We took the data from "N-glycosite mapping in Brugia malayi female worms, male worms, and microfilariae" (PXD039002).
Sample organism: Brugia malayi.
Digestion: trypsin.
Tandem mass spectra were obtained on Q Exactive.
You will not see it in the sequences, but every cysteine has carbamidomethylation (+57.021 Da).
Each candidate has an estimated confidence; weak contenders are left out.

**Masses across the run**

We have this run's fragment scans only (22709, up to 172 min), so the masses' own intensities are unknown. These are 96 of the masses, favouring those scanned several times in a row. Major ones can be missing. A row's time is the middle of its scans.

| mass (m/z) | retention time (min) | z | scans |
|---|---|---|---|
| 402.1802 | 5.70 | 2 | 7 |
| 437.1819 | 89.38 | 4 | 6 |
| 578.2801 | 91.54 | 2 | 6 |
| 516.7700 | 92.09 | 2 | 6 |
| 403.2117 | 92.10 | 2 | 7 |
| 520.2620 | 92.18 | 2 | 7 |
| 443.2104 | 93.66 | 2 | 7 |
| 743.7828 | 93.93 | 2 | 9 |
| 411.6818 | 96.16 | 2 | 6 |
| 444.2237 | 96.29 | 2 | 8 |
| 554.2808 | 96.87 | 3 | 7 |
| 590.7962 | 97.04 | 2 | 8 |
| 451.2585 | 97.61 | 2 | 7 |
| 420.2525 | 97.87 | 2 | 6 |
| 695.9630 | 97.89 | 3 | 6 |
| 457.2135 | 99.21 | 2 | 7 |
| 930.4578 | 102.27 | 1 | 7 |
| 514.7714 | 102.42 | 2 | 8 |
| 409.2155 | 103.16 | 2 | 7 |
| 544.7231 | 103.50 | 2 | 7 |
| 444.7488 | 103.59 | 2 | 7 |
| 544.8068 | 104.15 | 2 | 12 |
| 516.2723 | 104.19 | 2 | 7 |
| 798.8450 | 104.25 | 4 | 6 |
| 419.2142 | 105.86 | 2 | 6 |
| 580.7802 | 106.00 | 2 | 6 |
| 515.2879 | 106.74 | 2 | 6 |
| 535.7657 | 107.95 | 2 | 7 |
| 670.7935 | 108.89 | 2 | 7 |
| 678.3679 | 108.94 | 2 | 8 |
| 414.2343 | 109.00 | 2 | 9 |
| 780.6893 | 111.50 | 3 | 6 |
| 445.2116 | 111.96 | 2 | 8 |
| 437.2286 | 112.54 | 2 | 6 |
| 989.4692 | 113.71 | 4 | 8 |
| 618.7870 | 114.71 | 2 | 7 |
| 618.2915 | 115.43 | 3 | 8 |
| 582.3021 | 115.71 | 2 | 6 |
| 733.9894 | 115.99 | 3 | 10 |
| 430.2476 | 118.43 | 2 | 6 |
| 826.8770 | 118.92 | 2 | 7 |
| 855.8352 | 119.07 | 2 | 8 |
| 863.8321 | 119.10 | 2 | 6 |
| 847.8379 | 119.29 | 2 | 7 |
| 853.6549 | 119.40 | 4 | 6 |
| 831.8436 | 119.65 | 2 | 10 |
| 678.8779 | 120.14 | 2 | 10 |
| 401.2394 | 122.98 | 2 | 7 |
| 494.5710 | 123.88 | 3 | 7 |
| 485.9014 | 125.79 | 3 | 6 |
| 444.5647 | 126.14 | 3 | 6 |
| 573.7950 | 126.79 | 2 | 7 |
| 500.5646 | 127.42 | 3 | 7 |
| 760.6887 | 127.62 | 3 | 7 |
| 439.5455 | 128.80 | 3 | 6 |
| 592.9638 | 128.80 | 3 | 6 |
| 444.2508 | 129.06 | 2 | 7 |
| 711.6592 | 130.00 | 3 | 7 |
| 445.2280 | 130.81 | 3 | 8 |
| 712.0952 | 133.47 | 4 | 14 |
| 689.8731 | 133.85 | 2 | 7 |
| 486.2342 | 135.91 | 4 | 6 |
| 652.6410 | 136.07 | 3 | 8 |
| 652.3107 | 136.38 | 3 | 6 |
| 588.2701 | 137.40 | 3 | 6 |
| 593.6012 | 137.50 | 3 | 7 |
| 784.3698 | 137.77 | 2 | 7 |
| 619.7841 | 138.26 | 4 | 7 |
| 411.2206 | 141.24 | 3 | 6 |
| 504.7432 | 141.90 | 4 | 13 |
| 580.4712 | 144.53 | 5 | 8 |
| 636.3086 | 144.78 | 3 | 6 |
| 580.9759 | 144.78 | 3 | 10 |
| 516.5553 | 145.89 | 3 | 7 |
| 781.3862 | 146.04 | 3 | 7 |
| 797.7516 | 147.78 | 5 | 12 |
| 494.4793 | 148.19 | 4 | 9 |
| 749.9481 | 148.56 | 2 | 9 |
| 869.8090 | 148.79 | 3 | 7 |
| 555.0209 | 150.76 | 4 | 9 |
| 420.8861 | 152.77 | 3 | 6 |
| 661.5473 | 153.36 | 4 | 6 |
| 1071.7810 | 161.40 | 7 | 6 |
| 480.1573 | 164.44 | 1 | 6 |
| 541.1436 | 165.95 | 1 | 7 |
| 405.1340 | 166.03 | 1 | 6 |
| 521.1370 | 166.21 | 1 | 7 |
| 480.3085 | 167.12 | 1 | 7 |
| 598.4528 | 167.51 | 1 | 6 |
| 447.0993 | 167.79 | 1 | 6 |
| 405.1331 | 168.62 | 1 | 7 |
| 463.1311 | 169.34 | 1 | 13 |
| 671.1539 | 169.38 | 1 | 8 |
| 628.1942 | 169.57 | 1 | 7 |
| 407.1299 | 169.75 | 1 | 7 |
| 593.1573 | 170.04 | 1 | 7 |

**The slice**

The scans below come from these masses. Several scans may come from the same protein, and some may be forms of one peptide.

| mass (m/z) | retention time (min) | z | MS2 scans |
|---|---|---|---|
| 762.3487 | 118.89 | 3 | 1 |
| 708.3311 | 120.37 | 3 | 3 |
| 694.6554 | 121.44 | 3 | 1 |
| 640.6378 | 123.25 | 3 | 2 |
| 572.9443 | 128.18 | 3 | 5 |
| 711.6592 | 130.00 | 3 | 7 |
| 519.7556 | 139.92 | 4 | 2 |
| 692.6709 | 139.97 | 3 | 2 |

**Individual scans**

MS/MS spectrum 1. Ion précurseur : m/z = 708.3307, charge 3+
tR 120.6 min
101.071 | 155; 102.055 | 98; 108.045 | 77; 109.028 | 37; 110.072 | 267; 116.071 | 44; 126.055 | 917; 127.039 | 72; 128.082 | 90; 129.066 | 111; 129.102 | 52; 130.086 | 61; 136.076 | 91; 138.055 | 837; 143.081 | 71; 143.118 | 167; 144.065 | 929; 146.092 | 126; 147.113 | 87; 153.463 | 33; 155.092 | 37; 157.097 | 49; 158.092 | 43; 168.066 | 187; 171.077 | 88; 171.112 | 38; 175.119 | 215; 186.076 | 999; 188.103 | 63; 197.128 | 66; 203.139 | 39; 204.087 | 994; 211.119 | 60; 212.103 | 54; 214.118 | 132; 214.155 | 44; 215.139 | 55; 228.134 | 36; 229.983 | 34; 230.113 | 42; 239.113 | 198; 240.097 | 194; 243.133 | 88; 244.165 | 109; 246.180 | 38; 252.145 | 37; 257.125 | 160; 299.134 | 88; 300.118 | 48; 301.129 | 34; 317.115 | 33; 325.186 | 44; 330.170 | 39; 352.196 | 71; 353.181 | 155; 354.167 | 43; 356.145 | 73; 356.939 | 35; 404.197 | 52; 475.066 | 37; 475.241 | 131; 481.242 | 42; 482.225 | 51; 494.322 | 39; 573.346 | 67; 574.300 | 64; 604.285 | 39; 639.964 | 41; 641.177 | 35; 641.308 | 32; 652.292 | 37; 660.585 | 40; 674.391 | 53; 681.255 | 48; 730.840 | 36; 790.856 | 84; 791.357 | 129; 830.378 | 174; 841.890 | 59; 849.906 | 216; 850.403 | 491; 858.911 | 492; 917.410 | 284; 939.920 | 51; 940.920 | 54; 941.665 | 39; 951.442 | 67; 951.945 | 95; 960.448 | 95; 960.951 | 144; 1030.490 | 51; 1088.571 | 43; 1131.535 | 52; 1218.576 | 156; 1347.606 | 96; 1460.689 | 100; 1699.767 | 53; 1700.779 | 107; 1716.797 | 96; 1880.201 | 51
Possible sequences:
  QQLESTISPEEYHR with O-linked sugar of composition HexNAc2 (+406.159 Da) (unlocalised) (confidence 90%)
Protein: Thrombospondin type 1 domain containing protein (Bm7870, A0A4E9EZP8)
Matched peaks: 186.076 ox HexNAc-H2O, 204.087 ox HexNAc, 144.065 ox HexNAc fragment, 138.055 ox HexNAc fragment, 858.911 Y0++, 917.410 y7, 110.072 imm. H, 175.119 y1, 239.113 b2-H2O, 240.097 b2-NH3, 168.066 ox HexNAc-2H2O, 830.378 y6, 257.125 b2, 1218.576 y10, 353.181 b3-NH3, 101.071 a1, 960.951 Y1++ iso1, 475.241 y3, 1460.689 y12, 102.055 imm. E, 1347.606 y11, 1716.797 Y0, 960.448 Y1++, 136.076 imm. Y, 243.133 internal-LE, 356.145 internal-PEE, 352.196 b3-H2O, 197.128 internal-TI-H2O, 215.139 internal-TI, 1131.535 y9, 1030.490 y8, 482.225 b4-NH3, 158.092 y1-NH3, 481.242 b4-H2O, 604.285 y4, 730.840 y12++, 301.129 internal-YH

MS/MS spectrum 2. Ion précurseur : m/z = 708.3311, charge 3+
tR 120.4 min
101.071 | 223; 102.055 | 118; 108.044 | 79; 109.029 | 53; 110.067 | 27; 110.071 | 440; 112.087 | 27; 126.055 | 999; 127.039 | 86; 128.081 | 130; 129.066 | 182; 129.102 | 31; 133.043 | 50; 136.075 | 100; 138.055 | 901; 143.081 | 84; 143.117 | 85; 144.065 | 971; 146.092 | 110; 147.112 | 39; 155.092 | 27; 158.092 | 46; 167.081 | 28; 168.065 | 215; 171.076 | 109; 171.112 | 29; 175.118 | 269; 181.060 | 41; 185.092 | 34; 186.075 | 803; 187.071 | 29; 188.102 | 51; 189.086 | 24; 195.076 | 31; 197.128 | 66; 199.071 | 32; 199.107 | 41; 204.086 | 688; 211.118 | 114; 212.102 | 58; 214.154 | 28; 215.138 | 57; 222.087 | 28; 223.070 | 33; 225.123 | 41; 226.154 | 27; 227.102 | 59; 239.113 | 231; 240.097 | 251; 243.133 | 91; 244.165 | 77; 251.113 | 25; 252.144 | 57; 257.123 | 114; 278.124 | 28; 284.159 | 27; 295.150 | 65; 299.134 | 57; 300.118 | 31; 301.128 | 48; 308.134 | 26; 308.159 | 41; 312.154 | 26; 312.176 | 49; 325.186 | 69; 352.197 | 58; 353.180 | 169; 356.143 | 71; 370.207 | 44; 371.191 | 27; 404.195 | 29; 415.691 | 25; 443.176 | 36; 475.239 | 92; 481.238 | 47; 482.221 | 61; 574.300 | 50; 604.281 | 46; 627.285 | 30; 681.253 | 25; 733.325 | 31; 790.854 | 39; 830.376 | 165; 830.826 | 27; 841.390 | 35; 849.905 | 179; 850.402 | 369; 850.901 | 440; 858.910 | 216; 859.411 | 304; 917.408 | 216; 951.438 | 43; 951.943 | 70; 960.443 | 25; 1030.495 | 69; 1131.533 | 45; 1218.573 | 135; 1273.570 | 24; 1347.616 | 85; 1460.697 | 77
Possible sequences:
  QQLESTISPEEYHR with O-linked sugar of composition HexNAc2 (+406.159 Da); the site is not settled (confidence 90%)
Protein: Thrombospondin type 1 domain containing protein (Bm7870, A0A4E9EZP8)
Matched peaks: 144.065 ox HexNAc fragment, 138.055 ox HexNAc fragment, 186.075 ox HexNAc-H2O, 204.086 ox HexNAc, 110.071 imm. H, 859.411 Y0++ iso1, 175.118 y1, 240.097 b2-NH3, 239.113 b2-H2O, 101.071 a1, 858.910 Y0++, 917.408 y7, 168.065 ox HexNAc-2H2O, 353.180 b3-NH3, 830.376 y6, 1218.573 y10, 102.055 imm. E, 257.123 b2, 171.076 internal-ST-H2O, 136.075 imm. Y, 475.239 y3, 243.133 internal-LE, 1347.616 y11, 1460.697 y12, 356.143 internal-PEE, 1030.495 y8, 197.128 internal-TI-H2O, 295.150 y2-NH3, 482.221 b4-NH3, 227.102 internal-PE, 352.197 b3-H2O, 215.138 internal-TI, 312.176 y2, 301.128 internal-YH, 481.238 b4-H2O, 158.092 y1-NH3, 604.281 y4, 1131.533 y9, 370.207 b3, 225.123 internal-LE-H2O, 199.107 internal-PE-CO, 443.176 internal-SPEE, 185.092 internal-SP, 733.325 y5, 167.081 internal-SP-H2O, 371.191 internal-QLE, 112.087 imm. R-NH3, 415.691 y6++, 960.443 Y1++, 189.086 internal-ST

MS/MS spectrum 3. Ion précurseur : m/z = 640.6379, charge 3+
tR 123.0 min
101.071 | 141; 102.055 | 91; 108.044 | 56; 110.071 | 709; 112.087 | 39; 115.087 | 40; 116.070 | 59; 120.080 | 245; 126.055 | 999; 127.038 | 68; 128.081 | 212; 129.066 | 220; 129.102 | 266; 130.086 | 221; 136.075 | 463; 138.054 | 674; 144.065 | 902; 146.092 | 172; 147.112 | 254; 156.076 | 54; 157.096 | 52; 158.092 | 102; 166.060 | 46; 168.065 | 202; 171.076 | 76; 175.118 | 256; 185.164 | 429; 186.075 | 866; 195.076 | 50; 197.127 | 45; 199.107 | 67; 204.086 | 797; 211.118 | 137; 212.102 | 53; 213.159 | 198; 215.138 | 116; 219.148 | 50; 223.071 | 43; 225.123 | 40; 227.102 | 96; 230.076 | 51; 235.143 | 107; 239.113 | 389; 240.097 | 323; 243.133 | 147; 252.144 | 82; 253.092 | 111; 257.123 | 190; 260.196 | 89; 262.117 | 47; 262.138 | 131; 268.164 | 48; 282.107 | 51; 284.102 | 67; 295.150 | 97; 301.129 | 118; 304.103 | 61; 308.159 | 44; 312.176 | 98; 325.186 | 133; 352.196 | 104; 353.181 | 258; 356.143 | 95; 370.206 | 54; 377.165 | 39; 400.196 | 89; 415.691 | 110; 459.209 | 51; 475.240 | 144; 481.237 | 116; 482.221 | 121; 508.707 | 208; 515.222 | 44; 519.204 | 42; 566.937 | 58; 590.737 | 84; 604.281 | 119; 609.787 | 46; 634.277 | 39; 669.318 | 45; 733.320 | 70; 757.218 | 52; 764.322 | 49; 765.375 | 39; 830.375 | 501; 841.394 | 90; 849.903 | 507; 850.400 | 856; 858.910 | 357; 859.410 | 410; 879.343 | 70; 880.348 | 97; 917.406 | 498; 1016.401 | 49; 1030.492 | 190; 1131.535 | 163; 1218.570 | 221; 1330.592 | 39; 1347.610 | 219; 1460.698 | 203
Possible sequences:
  QQLESTISPEEYHR + O-linked sugar of composition HexNAc1 (+203.079 Da) (site open) (confidence 90%)
Protein: Thrombospondin type 1 domain containing protein (Bm7870, A0A4E9EZP8)
Matched peaks: 144.065 ox HexNAc fragment, 186.075 ox HexNAc-H2O, 204.086 ox HexNAc, 110.071 imm. H, 138.054 ox HexNAc fragment, 830.375 y6, 917.406 y7, 136.075 imm. Y, 859.410 Y0++ iso1, 239.113 b2-H2O, 858.910 Y0++, 240.097 b2-NH3, 353.181 b3-NH3, 175.118 y1, 1218.570 y10, 1347.610 y11, 1460.698 y12, 168.065 ox HexNAc-2H2O, 257.123 b2, 1030.492 y8, 1131.535 y9, 243.133 internal-LE, 475.240 y3, 101.071 a1, 482.221 b4-NH3, 604.281 y4, 301.129 internal-YH, 215.138 internal-TI, 481.237 b4-H2O, 415.691 y6++, 352.196 b3-H2O, 158.092 y1-NH3, 312.176 y2, 295.150 y2-NH3, 227.102 internal-PE, 356.143 internal-PEE, 102.055 imm. E, 733.320 y5, 199.107 internal-PE-CO, 370.206 b3, 459.209 y7++, 609.787 y10++, 669.318 b6-H2O, 197.127 internal-TI-H2O, 519.204 internal-PEEY, 225.123 internal-LE-H2O, 112.087 imm. R-NH3, 1330.592 y11-NH3

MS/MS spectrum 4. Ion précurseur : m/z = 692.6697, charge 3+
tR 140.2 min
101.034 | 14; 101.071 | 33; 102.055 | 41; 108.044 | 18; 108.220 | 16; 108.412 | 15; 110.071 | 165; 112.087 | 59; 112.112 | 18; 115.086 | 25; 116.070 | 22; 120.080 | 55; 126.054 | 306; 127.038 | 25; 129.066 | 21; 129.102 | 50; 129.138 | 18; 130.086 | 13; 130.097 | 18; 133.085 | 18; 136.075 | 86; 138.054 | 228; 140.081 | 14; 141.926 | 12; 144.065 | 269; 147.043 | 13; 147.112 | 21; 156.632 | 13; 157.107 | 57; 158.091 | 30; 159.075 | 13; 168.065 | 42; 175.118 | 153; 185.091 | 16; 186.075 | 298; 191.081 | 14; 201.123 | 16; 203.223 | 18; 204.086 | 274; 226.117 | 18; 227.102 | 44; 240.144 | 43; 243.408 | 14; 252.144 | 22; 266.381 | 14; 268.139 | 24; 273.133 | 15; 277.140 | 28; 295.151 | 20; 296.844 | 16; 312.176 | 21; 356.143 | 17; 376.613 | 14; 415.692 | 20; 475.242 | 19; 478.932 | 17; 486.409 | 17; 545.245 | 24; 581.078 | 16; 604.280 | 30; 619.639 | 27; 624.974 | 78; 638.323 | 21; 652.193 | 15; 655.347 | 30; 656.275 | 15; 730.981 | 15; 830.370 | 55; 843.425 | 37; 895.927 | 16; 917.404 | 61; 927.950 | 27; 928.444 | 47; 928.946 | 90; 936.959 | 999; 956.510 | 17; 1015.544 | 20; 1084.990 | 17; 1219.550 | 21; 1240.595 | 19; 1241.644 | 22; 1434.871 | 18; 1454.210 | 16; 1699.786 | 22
Possible sequences:
  RQQLESTISPEEYHR with O-linked sugar of composition HexNAc1 (+203.079 Da) (unlocalised) (confidence 90%)
Protein: Thrombospondin type 1 domain containing protein (Bm7870, A0A4E9EZP8)
Matched peaks: 936.959 Y0++, 186.075 ox HexNAc-H2O, 204.086 ox HexNAc, 144.065 ox HexNAc fragment, 138.054 ox HexNAc fragment, 110.071 imm. H, 175.118 y1, 136.075 imm. Y, 624.974 Y0+++, 917.404 y7, 112.087 imm. R-NH3, 157.107 y1-H2O, 830.370 y6, 227.102 internal-PE, 168.065 ox HexNAc-2H2O, 102.055 imm. E, 843.425 b7, 101.071 imm. Q, 604.280 y4, 158.091 y1-NH3, 655.347 b5, 268.139 b2-NH3, 1699.786 y14-NH3, 312.176 y2, 638.323 b5-NH3, 295.151 y2-NH3, 415.692 y6++, 475.242 y3, 956.510 b8, 356.143 internal-PEE, 201.123 internal-IS, 185.091 internal-SP

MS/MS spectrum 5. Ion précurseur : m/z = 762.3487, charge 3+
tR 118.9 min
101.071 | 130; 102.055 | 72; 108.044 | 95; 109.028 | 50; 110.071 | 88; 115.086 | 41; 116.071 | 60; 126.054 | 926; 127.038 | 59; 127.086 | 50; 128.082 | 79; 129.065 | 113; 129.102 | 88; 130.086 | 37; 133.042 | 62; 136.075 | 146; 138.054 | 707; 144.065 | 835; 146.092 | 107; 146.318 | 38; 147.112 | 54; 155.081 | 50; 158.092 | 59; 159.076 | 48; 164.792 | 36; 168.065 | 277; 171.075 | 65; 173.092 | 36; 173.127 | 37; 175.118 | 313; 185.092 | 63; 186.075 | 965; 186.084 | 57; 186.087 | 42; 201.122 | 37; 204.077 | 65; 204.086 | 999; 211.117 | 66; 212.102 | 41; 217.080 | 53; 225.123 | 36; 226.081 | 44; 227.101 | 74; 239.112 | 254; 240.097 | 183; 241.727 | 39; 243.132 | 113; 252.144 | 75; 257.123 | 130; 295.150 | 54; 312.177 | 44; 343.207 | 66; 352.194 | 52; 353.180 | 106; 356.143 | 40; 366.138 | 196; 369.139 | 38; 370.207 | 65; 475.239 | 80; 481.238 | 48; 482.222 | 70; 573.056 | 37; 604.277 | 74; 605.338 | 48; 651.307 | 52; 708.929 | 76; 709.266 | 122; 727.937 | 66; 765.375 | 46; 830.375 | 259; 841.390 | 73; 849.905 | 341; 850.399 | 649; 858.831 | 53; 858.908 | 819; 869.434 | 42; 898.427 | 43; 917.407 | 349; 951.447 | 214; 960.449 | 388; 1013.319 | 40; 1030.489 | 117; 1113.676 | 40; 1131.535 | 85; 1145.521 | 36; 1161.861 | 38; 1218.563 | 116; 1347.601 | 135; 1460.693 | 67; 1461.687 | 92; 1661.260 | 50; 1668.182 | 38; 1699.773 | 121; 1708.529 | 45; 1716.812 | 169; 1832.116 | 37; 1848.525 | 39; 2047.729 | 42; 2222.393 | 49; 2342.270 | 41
Possible sequences:
  QQLESTISPEEYHR, carrying O-linked sugar of composition HexNAc2Hex1 (+568.212 Da) at an undetermined site (confidence 90%)
Protein: Thrombospondin type 1 domain containing protein (Bm7870, A0A4E9EZP8)
Matched peaks: 204.086 ox HexNAc, 186.075 ox HexNAc-H2O, 144.065 ox HexNAc fragment, 858.908 Y0++, 138.054 ox HexNAc fragment, 960.449 Y1++, 917.407 y7, 175.118 y1, 168.065 ox HexNAc-2H2O, 830.375 y6, 239.112 b2-H2O, 366.138 ox HexHexNAc, 240.097 b2-NH3, 1716.812 Y0, 136.075 imm. Y, 1347.601 y11, 257.123 b2, 101.071 a1, 1030.489 y8, 1218.563 y10, 243.132 internal-LE, 353.180 b3-NH3, 1461.687 y12 iso1, 110.071 imm. H, 1131.535 y9, 475.239 y3, 604.277 y4, 227.101 internal-PE, 102.055 imm. E, 482.222 b4-NH3, 1460.693 y12, 370.207 b3, 185.092 internal-SP, 158.092 y1-NH3, 295.150 y2-NH3, 217.080 internal-ES, 352.194 b3-H2O, 481.238 b4-H2O, 312.177 y2, 869.434 b8-H2O, 356.143 internal-PEE, 201.122 internal-IS, 173.127 internal-IS-CO, 225.123 internal-LE-H2O

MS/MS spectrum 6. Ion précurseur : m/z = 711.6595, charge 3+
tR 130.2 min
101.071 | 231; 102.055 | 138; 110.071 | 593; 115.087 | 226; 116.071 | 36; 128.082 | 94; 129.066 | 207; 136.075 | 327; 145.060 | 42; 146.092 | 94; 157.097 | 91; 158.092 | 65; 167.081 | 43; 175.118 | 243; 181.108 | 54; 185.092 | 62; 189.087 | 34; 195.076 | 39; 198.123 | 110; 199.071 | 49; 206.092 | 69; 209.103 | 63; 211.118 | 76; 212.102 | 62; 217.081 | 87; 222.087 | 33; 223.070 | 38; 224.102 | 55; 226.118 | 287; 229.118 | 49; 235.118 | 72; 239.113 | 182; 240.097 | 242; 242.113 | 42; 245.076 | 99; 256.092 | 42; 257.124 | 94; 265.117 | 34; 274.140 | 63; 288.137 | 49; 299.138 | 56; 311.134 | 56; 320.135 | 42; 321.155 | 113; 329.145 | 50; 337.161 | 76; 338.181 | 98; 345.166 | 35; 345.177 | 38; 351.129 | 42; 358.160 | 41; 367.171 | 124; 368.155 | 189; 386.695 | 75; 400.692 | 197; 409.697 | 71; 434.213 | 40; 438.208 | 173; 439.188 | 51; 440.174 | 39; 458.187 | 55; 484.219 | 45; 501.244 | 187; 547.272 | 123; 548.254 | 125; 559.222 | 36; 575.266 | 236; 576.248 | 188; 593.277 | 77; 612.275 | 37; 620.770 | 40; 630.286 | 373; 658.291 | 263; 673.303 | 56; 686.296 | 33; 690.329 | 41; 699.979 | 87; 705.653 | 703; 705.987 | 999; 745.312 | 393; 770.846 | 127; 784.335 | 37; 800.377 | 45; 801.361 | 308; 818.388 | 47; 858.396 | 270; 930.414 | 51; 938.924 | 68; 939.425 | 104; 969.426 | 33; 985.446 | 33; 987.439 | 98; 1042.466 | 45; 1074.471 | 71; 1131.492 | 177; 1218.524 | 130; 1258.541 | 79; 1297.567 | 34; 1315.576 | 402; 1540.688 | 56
Possible sequences:
  QQQAHPQPSGSELDEYYR (confidence 99%)
Protein: Thrombospondin type 1 domain containing protein (Bm7870, A0A4E9EZP8)
Matched peaks: 705.987 precursor-NH3+++, 705.653 precursor-H2O+++, 110.071 imm. H, 1315.576 y11, 745.312 y5, 630.286 y4, 136.075 imm. Y, 801.361 b7-NH3, 226.118 internal-PQ, 858.396 y6, 658.291 y11++, 175.118 y1, 240.097 b2-NH3, 575.266 b5-H2O, 101.071 a1, 400.692 b7-H2O++, 368.155 b3-NH3, 576.248 b5-NH3, 501.244 y3, 239.113 b2-H2O, 1131.492 y9, 438.208 b4-H2O, 102.055 imm. E, 1218.524 y10, 770.846 y13++, 367.171 b3-H2O, 321.155 y2-NH3, 198.123 internal-PQ-CO, 939.425 y16++ iso1, 245.076 internal-DE, 338.181 y2, 987.439 y7, 257.124 b2, 157.097 internal-PS-CO, 217.081 internal-SE, 1258.541 b12-NH3, 593.277 b5, 337.161 internal-QAH, 235.118 internal-HP, 409.697 b7++, 1074.471 y8, 938.924 y16++, 158.092 y1-NH3, 209.103 internal-AH, 185.092 internal-PS, 1540.688 y13, 673.303 b6-NH3, 458.187 internal-PSGSE, 224.102 internal-PSG-H2O, 181.108 internal-AH-CO, 930.414 y16-NH3++, 439.188 b4-NH3, 329.145 internal-PSGS, 199.071 internal-SE-H2O, 288.137 b5-H2O++, 229.118 internal-LD, 818.388 b7, 1042.466 b10-NH3, 484.219 y3-NH3, 800.377 b7-H2O, 167.081 internal-PS-H2O, 145.060 internal-SG, 242.113 internal-PSG, 690.329 b6, 358.160 internal-ELD, 434.213 internal-QAHP, 612.275 y4-H2O, 189.087 internal-SE-CO, 1297.567 y11-H2O, 969.426 y7-H2O, 985.446 b9-NH3

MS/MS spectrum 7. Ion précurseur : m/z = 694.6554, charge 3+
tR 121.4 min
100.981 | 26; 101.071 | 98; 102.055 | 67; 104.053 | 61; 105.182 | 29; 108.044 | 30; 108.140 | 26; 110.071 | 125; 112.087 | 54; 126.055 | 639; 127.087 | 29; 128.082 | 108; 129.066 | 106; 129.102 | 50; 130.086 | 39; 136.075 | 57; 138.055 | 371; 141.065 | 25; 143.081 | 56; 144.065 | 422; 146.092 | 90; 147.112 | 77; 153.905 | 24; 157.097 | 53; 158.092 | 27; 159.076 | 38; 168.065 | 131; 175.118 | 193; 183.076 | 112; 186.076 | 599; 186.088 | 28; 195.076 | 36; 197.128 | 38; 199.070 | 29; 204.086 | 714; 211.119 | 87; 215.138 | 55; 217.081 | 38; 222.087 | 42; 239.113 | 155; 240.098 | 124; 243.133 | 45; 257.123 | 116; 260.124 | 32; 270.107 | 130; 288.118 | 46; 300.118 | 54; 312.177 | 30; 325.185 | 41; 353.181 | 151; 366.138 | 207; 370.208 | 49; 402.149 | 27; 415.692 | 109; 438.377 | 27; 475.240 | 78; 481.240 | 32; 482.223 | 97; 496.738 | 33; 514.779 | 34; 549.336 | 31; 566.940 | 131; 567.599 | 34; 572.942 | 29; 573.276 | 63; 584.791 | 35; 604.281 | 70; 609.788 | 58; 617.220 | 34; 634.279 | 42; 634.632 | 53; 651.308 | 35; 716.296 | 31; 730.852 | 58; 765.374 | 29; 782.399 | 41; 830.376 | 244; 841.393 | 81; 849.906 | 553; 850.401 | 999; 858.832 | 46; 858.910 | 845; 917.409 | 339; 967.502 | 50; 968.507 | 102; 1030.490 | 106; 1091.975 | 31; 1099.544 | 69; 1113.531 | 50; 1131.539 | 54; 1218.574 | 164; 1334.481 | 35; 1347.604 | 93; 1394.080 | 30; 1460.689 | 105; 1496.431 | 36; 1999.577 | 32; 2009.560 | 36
Possible sequences:
  QQLESTISPEEYHR with O-linked sugar of composition HexNAc1Hex1 (+365.132 Da); the site is not settled (confidence 90%)
Protein: Thrombospondin type 1 domain containing protein (Bm7870, A0A4E9EZP8)
Matched peaks: 858.910 Y0++, 204.086 ox HexNAc, 186.076 ox HexNAc-H2O, 144.065 ox HexNAc fragment, 138.055 ox HexNAc fragment, 917.409 y7, 830.376 y6, 366.138 ox HexHexNAc, 175.118 y1, 1218.574 y10, 239.113 b2-H2O, 353.181 b3-NH3, 168.065 ox HexNAc-2H2O, 110.071 imm. H, 240.098 b2-NH3, 257.123 b2, 415.692 y6++, 1030.490 y8, 1460.689 y12, 101.071 a1, 482.223 b4-NH3, 1347.604 y11, 475.240 y3, 604.281 y4, 102.055 imm. E, 730.852 y12++, 609.788 y10++, 136.075 imm. Y, 215.138 internal-TI, 112.087 imm. R-NH3, 1131.539 y9, 1113.531 b10, 370.208 b3, 243.133 internal-LE, 782.399 b7-H2O, 197.128 internal-TI-H2O, 217.081 internal-ES, 481.240 b4-H2O, 716.296 y5-NH3, 312.177 y2, 572.942 Y0+++, 199.070 internal-ES-H2O, 158.092 y1-NH3

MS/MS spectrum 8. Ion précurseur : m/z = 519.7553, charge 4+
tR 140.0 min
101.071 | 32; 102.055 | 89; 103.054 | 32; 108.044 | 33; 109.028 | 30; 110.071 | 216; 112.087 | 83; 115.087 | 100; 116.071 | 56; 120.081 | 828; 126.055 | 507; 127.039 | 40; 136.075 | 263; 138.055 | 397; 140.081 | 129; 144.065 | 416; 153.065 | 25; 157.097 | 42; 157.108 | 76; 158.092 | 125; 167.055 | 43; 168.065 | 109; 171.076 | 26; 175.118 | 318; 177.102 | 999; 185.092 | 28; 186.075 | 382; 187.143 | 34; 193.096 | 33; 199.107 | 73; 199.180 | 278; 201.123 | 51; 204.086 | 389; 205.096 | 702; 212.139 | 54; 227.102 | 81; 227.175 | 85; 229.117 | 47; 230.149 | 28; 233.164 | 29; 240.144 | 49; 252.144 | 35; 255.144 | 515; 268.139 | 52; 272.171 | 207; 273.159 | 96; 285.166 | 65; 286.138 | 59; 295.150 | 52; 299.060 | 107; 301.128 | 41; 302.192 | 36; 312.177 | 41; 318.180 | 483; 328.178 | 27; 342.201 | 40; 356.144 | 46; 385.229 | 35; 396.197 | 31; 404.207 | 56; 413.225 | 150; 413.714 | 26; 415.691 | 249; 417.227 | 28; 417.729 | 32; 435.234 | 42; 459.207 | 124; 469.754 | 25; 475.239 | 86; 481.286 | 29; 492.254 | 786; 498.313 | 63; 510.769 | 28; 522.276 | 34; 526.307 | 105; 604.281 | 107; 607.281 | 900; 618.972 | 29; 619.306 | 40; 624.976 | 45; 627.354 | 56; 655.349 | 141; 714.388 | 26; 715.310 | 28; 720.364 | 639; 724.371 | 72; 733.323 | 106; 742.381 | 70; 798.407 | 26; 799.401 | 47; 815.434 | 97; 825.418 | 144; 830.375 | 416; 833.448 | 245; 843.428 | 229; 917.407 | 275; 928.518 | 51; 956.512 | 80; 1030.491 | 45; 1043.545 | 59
Possible sequences:
  RQQLESTISPEEYHR, carrying O-linked sugar of composition HexNAc1 (+203.079 Da) at an undetermined site (confidence 90%)
Protein: Thrombospondin type 1 domain containing protein (Bm7870, A0A4E9EZP8)
Matched peaks: 255.144 b4-NH3++, 830.375 y6, 144.065 ox HexNAc fragment, 138.055 ox HexNAc fragment, 204.086 ox HexNAc, 186.075 ox HexNAc-H2O, 175.118 y1, 917.407 y7, 136.075 imm. Y, 415.691 y6++, 843.428 b7, 110.071 imm. H, 413.225 b3, 825.418 b7-H2O, 655.349 b5, 158.092 y1-NH3, 459.207 y7++, 168.065 ox HexNAc-2H2O, 604.281 y4, 733.323 y5, 526.307 b4, 815.434 a7, 102.055 imm. E, 475.239 y3, 112.087 imm. R-NH3, 956.512 b8, 157.108 y1-H2O, 724.371 b6-H2O, 742.381 b6, 285.166 b2, 498.313 a4, 1043.545 b9, 627.354 a5, 268.139 b2-NH3, 295.150 y2-NH3, 928.518 a8, 356.144 internal-PEE, 1030.491 y8, 624.976 Y0+++, 312.177 y2, 385.229 a3, 522.276 b9++, 101.071 imm. Q, 396.197 b3-NH3, 715.310 y5-H2O, 328.178 b5++, 714.388 a6, 469.754 b8-H2O++

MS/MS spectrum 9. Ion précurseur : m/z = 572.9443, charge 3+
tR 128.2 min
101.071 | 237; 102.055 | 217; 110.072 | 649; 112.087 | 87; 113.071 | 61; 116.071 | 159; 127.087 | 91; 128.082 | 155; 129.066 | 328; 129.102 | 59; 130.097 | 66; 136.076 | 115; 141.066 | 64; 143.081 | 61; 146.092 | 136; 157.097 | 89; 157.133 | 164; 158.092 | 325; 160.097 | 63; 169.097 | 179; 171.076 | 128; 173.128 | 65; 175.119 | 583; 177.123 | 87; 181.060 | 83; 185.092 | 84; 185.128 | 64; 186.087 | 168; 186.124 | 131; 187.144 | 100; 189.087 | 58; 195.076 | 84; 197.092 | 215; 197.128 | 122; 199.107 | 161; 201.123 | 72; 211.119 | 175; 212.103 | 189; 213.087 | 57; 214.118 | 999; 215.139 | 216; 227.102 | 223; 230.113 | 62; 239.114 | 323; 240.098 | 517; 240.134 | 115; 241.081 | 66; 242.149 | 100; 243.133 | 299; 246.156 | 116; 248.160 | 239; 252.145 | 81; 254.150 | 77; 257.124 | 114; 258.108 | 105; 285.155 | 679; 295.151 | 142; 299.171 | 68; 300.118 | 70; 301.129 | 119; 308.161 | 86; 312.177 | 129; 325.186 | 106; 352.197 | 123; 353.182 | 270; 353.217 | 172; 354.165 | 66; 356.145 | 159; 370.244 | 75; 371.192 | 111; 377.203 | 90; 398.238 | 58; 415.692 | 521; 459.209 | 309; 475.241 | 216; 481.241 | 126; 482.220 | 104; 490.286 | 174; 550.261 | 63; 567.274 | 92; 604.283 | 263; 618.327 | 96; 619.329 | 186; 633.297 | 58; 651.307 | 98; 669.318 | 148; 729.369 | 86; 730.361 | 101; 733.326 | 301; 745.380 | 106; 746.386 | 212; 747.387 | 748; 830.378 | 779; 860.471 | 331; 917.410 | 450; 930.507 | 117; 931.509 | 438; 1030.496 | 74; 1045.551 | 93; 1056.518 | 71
Possible sequences:
  QQLESTISPEEYHR (confidence 99%)
Protein: Thrombospondin type 1 domain containing protein (Bm7870, A0A4E9EZP8)
Matched peaks: 830.378 y6, 110.072 imm. H, 175.119 y1, 415.692 y6++, 240.098 b2-NH3, 917.410 y7, 158.092 y1-NH3, 239.114 b2-H2O, 459.209 y7++, 733.326 y5, 353.182 b3-NH3, 604.283 y4, 101.071 a1, 102.055 imm. E, 475.241 y3, 356.145 internal-PEE, 669.318 b6-H2O, 295.151 y2-NH3, 312.177 y2, 481.241 b4-H2O, 352.197 b3-H2O, 136.076 imm. Y, 257.124 b2, 371.192 internal-QLE, 482.220 b4-NH3, 567.274 precursor-NH3+++, 112.087 imm. R-NH3, 1030.496 y8

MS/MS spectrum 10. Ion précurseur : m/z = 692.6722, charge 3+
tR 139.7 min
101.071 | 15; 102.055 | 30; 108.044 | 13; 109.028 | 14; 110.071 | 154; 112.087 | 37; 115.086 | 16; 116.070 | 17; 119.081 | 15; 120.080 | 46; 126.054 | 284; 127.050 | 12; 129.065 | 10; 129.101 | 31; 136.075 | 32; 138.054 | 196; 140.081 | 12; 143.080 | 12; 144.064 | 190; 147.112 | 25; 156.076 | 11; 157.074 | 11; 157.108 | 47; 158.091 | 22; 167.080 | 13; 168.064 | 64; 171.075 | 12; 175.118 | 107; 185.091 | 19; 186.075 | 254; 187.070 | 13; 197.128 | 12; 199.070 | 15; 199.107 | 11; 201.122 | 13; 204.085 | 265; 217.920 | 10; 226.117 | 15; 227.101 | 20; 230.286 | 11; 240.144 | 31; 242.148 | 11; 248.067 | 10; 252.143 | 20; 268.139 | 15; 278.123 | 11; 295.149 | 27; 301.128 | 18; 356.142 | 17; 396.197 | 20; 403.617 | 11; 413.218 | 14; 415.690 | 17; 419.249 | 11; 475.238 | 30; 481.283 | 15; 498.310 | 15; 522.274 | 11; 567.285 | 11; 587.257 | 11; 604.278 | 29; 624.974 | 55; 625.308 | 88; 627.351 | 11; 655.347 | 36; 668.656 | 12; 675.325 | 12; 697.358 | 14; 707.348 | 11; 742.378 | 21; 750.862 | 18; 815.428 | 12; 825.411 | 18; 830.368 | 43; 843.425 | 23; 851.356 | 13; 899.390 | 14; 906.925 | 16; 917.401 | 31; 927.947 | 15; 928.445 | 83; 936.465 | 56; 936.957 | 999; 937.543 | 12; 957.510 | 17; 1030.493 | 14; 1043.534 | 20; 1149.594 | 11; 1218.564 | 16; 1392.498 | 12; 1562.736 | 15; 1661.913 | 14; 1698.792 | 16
Possible sequences:
  RQQLESTISPEEYHR plus O-linked sugar of composition HexNAc1 (+203.079 Da), site not determined (confidence 90%)
Protein: Thrombospondin type 1 domain containing protein (Bm7870, A0A4E9EZP8)
Matched peaks: 936.957 Y0++, 204.085 ox HexNAc, 186.075 ox HexNAc-H2O, 138.054 ox HexNAc fragment, 144.064 ox HexNAc fragment, 110.071 imm. H, 175.118 y1, 625.308 Y0+++ iso1, 168.064 ox HexNAc-2H2O, 624.974 Y0+++, 157.108 y1-H2O, 830.368 y6, 112.087 imm. R-NH3, 655.347 b5, 136.075 imm. Y, 917.401 y7, 475.238 y3, 102.055 imm. E, 604.278 y4, 295.149 y2-NH3, 843.425 b7, 158.091 y1-NH3, 742.378 b6, 1043.534 b9, 396.197 b3-NH3, 227.101 internal-PE, 185.091 internal-SP, 301.128 internal-YH, 825.411 b7-H2O, 415.690 y6++, 356.142 internal-PEE, 1218.564 y10, 1698.792 b14, 101.071 imm. Q, 268.139 b2-NH3, 1030.493 y8, 413.218 b3, 899.390 y7-H2O, 167.080 internal-SP-H2O, 201.122 internal-IS, 815.428 a7, 587.257 y4-NH3, 522.274 b9++, 242.148 internal-QL, 627.351 a5, 199.107 internal-PE-CO

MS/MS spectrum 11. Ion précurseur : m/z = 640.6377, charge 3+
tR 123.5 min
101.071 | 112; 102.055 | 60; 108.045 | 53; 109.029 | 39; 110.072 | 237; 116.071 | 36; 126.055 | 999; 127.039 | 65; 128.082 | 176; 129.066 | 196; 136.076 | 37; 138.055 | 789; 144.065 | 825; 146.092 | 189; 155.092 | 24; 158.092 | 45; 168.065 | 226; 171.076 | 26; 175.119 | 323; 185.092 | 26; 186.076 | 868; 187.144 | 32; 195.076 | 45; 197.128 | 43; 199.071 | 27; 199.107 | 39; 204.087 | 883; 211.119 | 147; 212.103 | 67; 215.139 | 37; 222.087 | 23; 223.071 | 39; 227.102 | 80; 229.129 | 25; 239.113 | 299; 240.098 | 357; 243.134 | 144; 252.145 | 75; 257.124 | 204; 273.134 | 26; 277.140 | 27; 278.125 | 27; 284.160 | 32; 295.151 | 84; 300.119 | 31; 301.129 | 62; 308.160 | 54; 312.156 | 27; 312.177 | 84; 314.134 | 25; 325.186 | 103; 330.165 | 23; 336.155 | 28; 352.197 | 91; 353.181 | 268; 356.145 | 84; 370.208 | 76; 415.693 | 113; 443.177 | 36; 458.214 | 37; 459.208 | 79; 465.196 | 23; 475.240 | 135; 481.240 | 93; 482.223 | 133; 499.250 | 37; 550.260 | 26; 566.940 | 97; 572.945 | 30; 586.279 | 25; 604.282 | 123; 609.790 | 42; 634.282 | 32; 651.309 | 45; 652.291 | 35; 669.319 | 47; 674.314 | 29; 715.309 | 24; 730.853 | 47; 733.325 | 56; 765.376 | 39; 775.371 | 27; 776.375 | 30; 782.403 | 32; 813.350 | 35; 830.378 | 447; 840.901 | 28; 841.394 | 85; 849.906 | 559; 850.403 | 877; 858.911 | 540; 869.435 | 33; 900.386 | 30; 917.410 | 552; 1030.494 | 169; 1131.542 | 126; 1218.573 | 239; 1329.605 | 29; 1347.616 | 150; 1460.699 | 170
Possible sequences:
  QQLESTISPEEYHR + O-linked sugar of composition HexNAc1 (+203.079 Da) (site open) (confidence 90%)
Protein: Thrombospondin type 1 domain containing protein (Bm7870, A0A4E9EZP8)
Matched peaks: 204.087 ox HexNAc, 186.076 ox HexNAc-H2O, 144.065 ox HexNAc fragment, 138.055 ox HexNAc fragment, 917.410 y7, 858.911 Y0++, 830.378 y6, 240.098 b2-NH3, 175.119 y1, 239.113 b2-H2O, 353.181 b3-NH3, 1218.573 y10, 110.072 imm. H, 168.065 ox HexNAc-2H2O, 257.124 b2, 1460.699 y12, 1030.494 y8, 1347.616 y11, 243.134 internal-LE, 475.240 y3, 482.223 b4-NH3, 1131.542 y9, 604.282 y4, 415.693 y6++, 101.071 a1, 481.240 b4-H2O, 352.197 b3-H2O, 295.151 y2-NH3, 356.145 internal-PEE, 312.177 y2, 227.102 internal-PE, 459.208 y7++, 370.208 b3, 301.129 internal-YH, 102.055 imm. E, 733.325 y5, 730.853 y12++, 669.319 b6-H2O, 158.092 y1-NH3, 197.128 internal-TI-H2O, 609.790 y10++, 199.107 internal-PE-CO, 499.250 b4, 215.139 internal-TI, 458.214 y3-NH3, 136.076 imm. Y, 443.177 internal-SPEE, 813.350 y6-NH3, 869.435 b8-H2O, 782.403 b7-H2O, 187.144 internal-TI-CO, 900.386 y7-NH3, 572.945 Y0+++, 674.314 y11++, 1329.605 y11-H2O, 312.156 internal-LES-H2O, 273.134 internal-YH-CO, 185.092 internal-SP, 314.134 internal-SPE, 229.129 a2, 586.279 b5, 715.309 y5-H2O, 330.165 internal-LES

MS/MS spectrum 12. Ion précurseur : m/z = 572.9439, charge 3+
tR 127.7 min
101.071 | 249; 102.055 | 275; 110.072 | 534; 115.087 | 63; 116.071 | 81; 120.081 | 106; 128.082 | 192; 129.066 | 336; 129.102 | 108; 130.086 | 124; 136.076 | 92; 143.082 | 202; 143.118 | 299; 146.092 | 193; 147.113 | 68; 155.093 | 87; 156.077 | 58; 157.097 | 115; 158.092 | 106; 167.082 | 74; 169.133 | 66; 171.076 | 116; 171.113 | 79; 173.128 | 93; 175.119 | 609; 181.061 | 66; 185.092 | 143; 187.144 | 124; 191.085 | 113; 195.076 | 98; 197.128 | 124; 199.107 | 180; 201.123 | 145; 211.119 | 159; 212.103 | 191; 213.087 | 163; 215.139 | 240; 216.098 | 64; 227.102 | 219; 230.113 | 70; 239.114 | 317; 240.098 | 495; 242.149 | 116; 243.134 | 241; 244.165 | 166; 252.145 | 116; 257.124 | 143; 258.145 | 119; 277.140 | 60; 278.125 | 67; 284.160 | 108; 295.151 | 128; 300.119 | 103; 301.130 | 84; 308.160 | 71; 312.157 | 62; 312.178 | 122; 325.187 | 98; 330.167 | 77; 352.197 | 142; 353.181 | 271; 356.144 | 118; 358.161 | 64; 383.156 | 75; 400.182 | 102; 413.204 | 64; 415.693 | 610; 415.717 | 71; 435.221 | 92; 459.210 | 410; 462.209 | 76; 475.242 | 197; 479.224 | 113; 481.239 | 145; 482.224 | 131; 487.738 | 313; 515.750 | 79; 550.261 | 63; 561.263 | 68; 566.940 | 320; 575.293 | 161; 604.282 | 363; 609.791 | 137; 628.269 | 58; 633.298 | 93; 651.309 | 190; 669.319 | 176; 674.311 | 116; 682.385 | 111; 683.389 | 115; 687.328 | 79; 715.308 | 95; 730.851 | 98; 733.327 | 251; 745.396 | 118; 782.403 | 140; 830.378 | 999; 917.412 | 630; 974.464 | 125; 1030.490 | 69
The same precursor as scan 9 and at about the same time. Shared peaks include scan 9's y3, y4, y5, y6, y6++, y7, y7++ and y8.
Possible sequences:
  QQLESTISPEEYHR (confidence 99%)
Protein: Thrombospondin type 1 domain containing protein (Bm7870, A0A4E9EZP8)
Matched peaks: 830.378 y6, 917.412 y7, 415.693 y6++, 175.119 y1, 110.072 imm. H, 240.098 b2-NH3, 459.210 y7++, 604.282 y4, 566.940 precursor-H2O+++, 239.114 b2-H2O, 102.055 imm. E, 353.181 b3-NH3, 733.327 y5, 101.071 a1, 243.134 internal-LE, 215.139 internal-TI, 227.102 internal-PE, 475.242 y3, 199.107 internal-PE-CO, 669.319 b6-H2O, 481.239 b4-H2O, 201.123 internal-IS, 257.124 b2, 185.092 internal-SP, 352.197 b3-H2O, 782.403 b7-H2O, 609.791 y10++, 482.224 b4-NH3, 295.151 y2-NH3, 197.128 internal-TI-H2O, 187.144 internal-TI-CO, 312.178 y2, 356.144 internal-PEE, 674.311 y11++, 242.149 internal-QL, 157.097 internal-SP-CO, 158.092 y1-NH3, 730.851 y12++, 715.308 y5-H2O, 173.128 internal-IS-CO, 136.076 imm. Y, 301.130 internal-YH, 687.328 b6, 515.750 y8++, 330.167 internal-LES, 167.082 internal-SP-H2O, 1030.490 y8, 358.161 y5-H2O++, 312.157 internal-LES-H2O

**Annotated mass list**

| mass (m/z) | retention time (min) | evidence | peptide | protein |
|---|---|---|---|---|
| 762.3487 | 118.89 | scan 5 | QQLESTISPEEYHR, carrying O-linked sugar of composition HexNAc2Hex1 (+568.212 Da) at an undetermined site | Thrombospondin type 1 domain containing protein (A0A4E9EZP8) |
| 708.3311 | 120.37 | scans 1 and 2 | QQLESTISPEEYHR with O-linked sugar of composition HexNAc2 (+406.159 Da); the site is not settled | Thrombospondin type 1 domain containing protein (A0A4E9EZP8) |
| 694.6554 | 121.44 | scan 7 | QQLESTISPEEYHR, carrying O-linked sugar of composition HexNAc1Hex1 (+365.132 Da) at an undetermined site | Thrombospondin type 1 domain containing protein (A0A4E9EZP8) |
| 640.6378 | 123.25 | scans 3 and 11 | QQLESTISPEEYHR + O-linked sugar of composition HexNAc1 (+203.079 Da) (site open) | Thrombospondin type 1 domain containing protein (A0A4E9EZP8) |
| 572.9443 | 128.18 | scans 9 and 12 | QQLESTISPEEYHR | Thrombospondin type 1 domain containing protein (A0A4E9EZP8) |
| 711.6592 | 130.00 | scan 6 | QQQAHPQPSGSELDEYYR | Thrombospondin type 1 domain containing protein (A0A4E9EZP8) |
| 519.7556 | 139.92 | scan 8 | RQQLESTISPEEYHR, carrying O-linked sugar of composition HexNAc1 (+203.079 Da) at an undetermined site | Thrombospondin type 1 domain containing protein (A0A4E9EZP8) |
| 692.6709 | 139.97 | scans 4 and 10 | RQQLESTISPEEYHR and O-linked sugar of composition HexNAc1 (+203.079 Da), position not fixed by the fragments | Thrombospondin type 1 domain containing protein (A0A4E9EZP8) |

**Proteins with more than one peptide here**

- Scans 1, 2, 3, 4, 5, 6, 7, 8, 9, 10, 11 and 12: 3 peptides of Thrombospondin type 1 domain containing protein (Bm7870, A0A4E9EZP8). These scans cover residues 651-665 and 699-716 of its 1112 residues.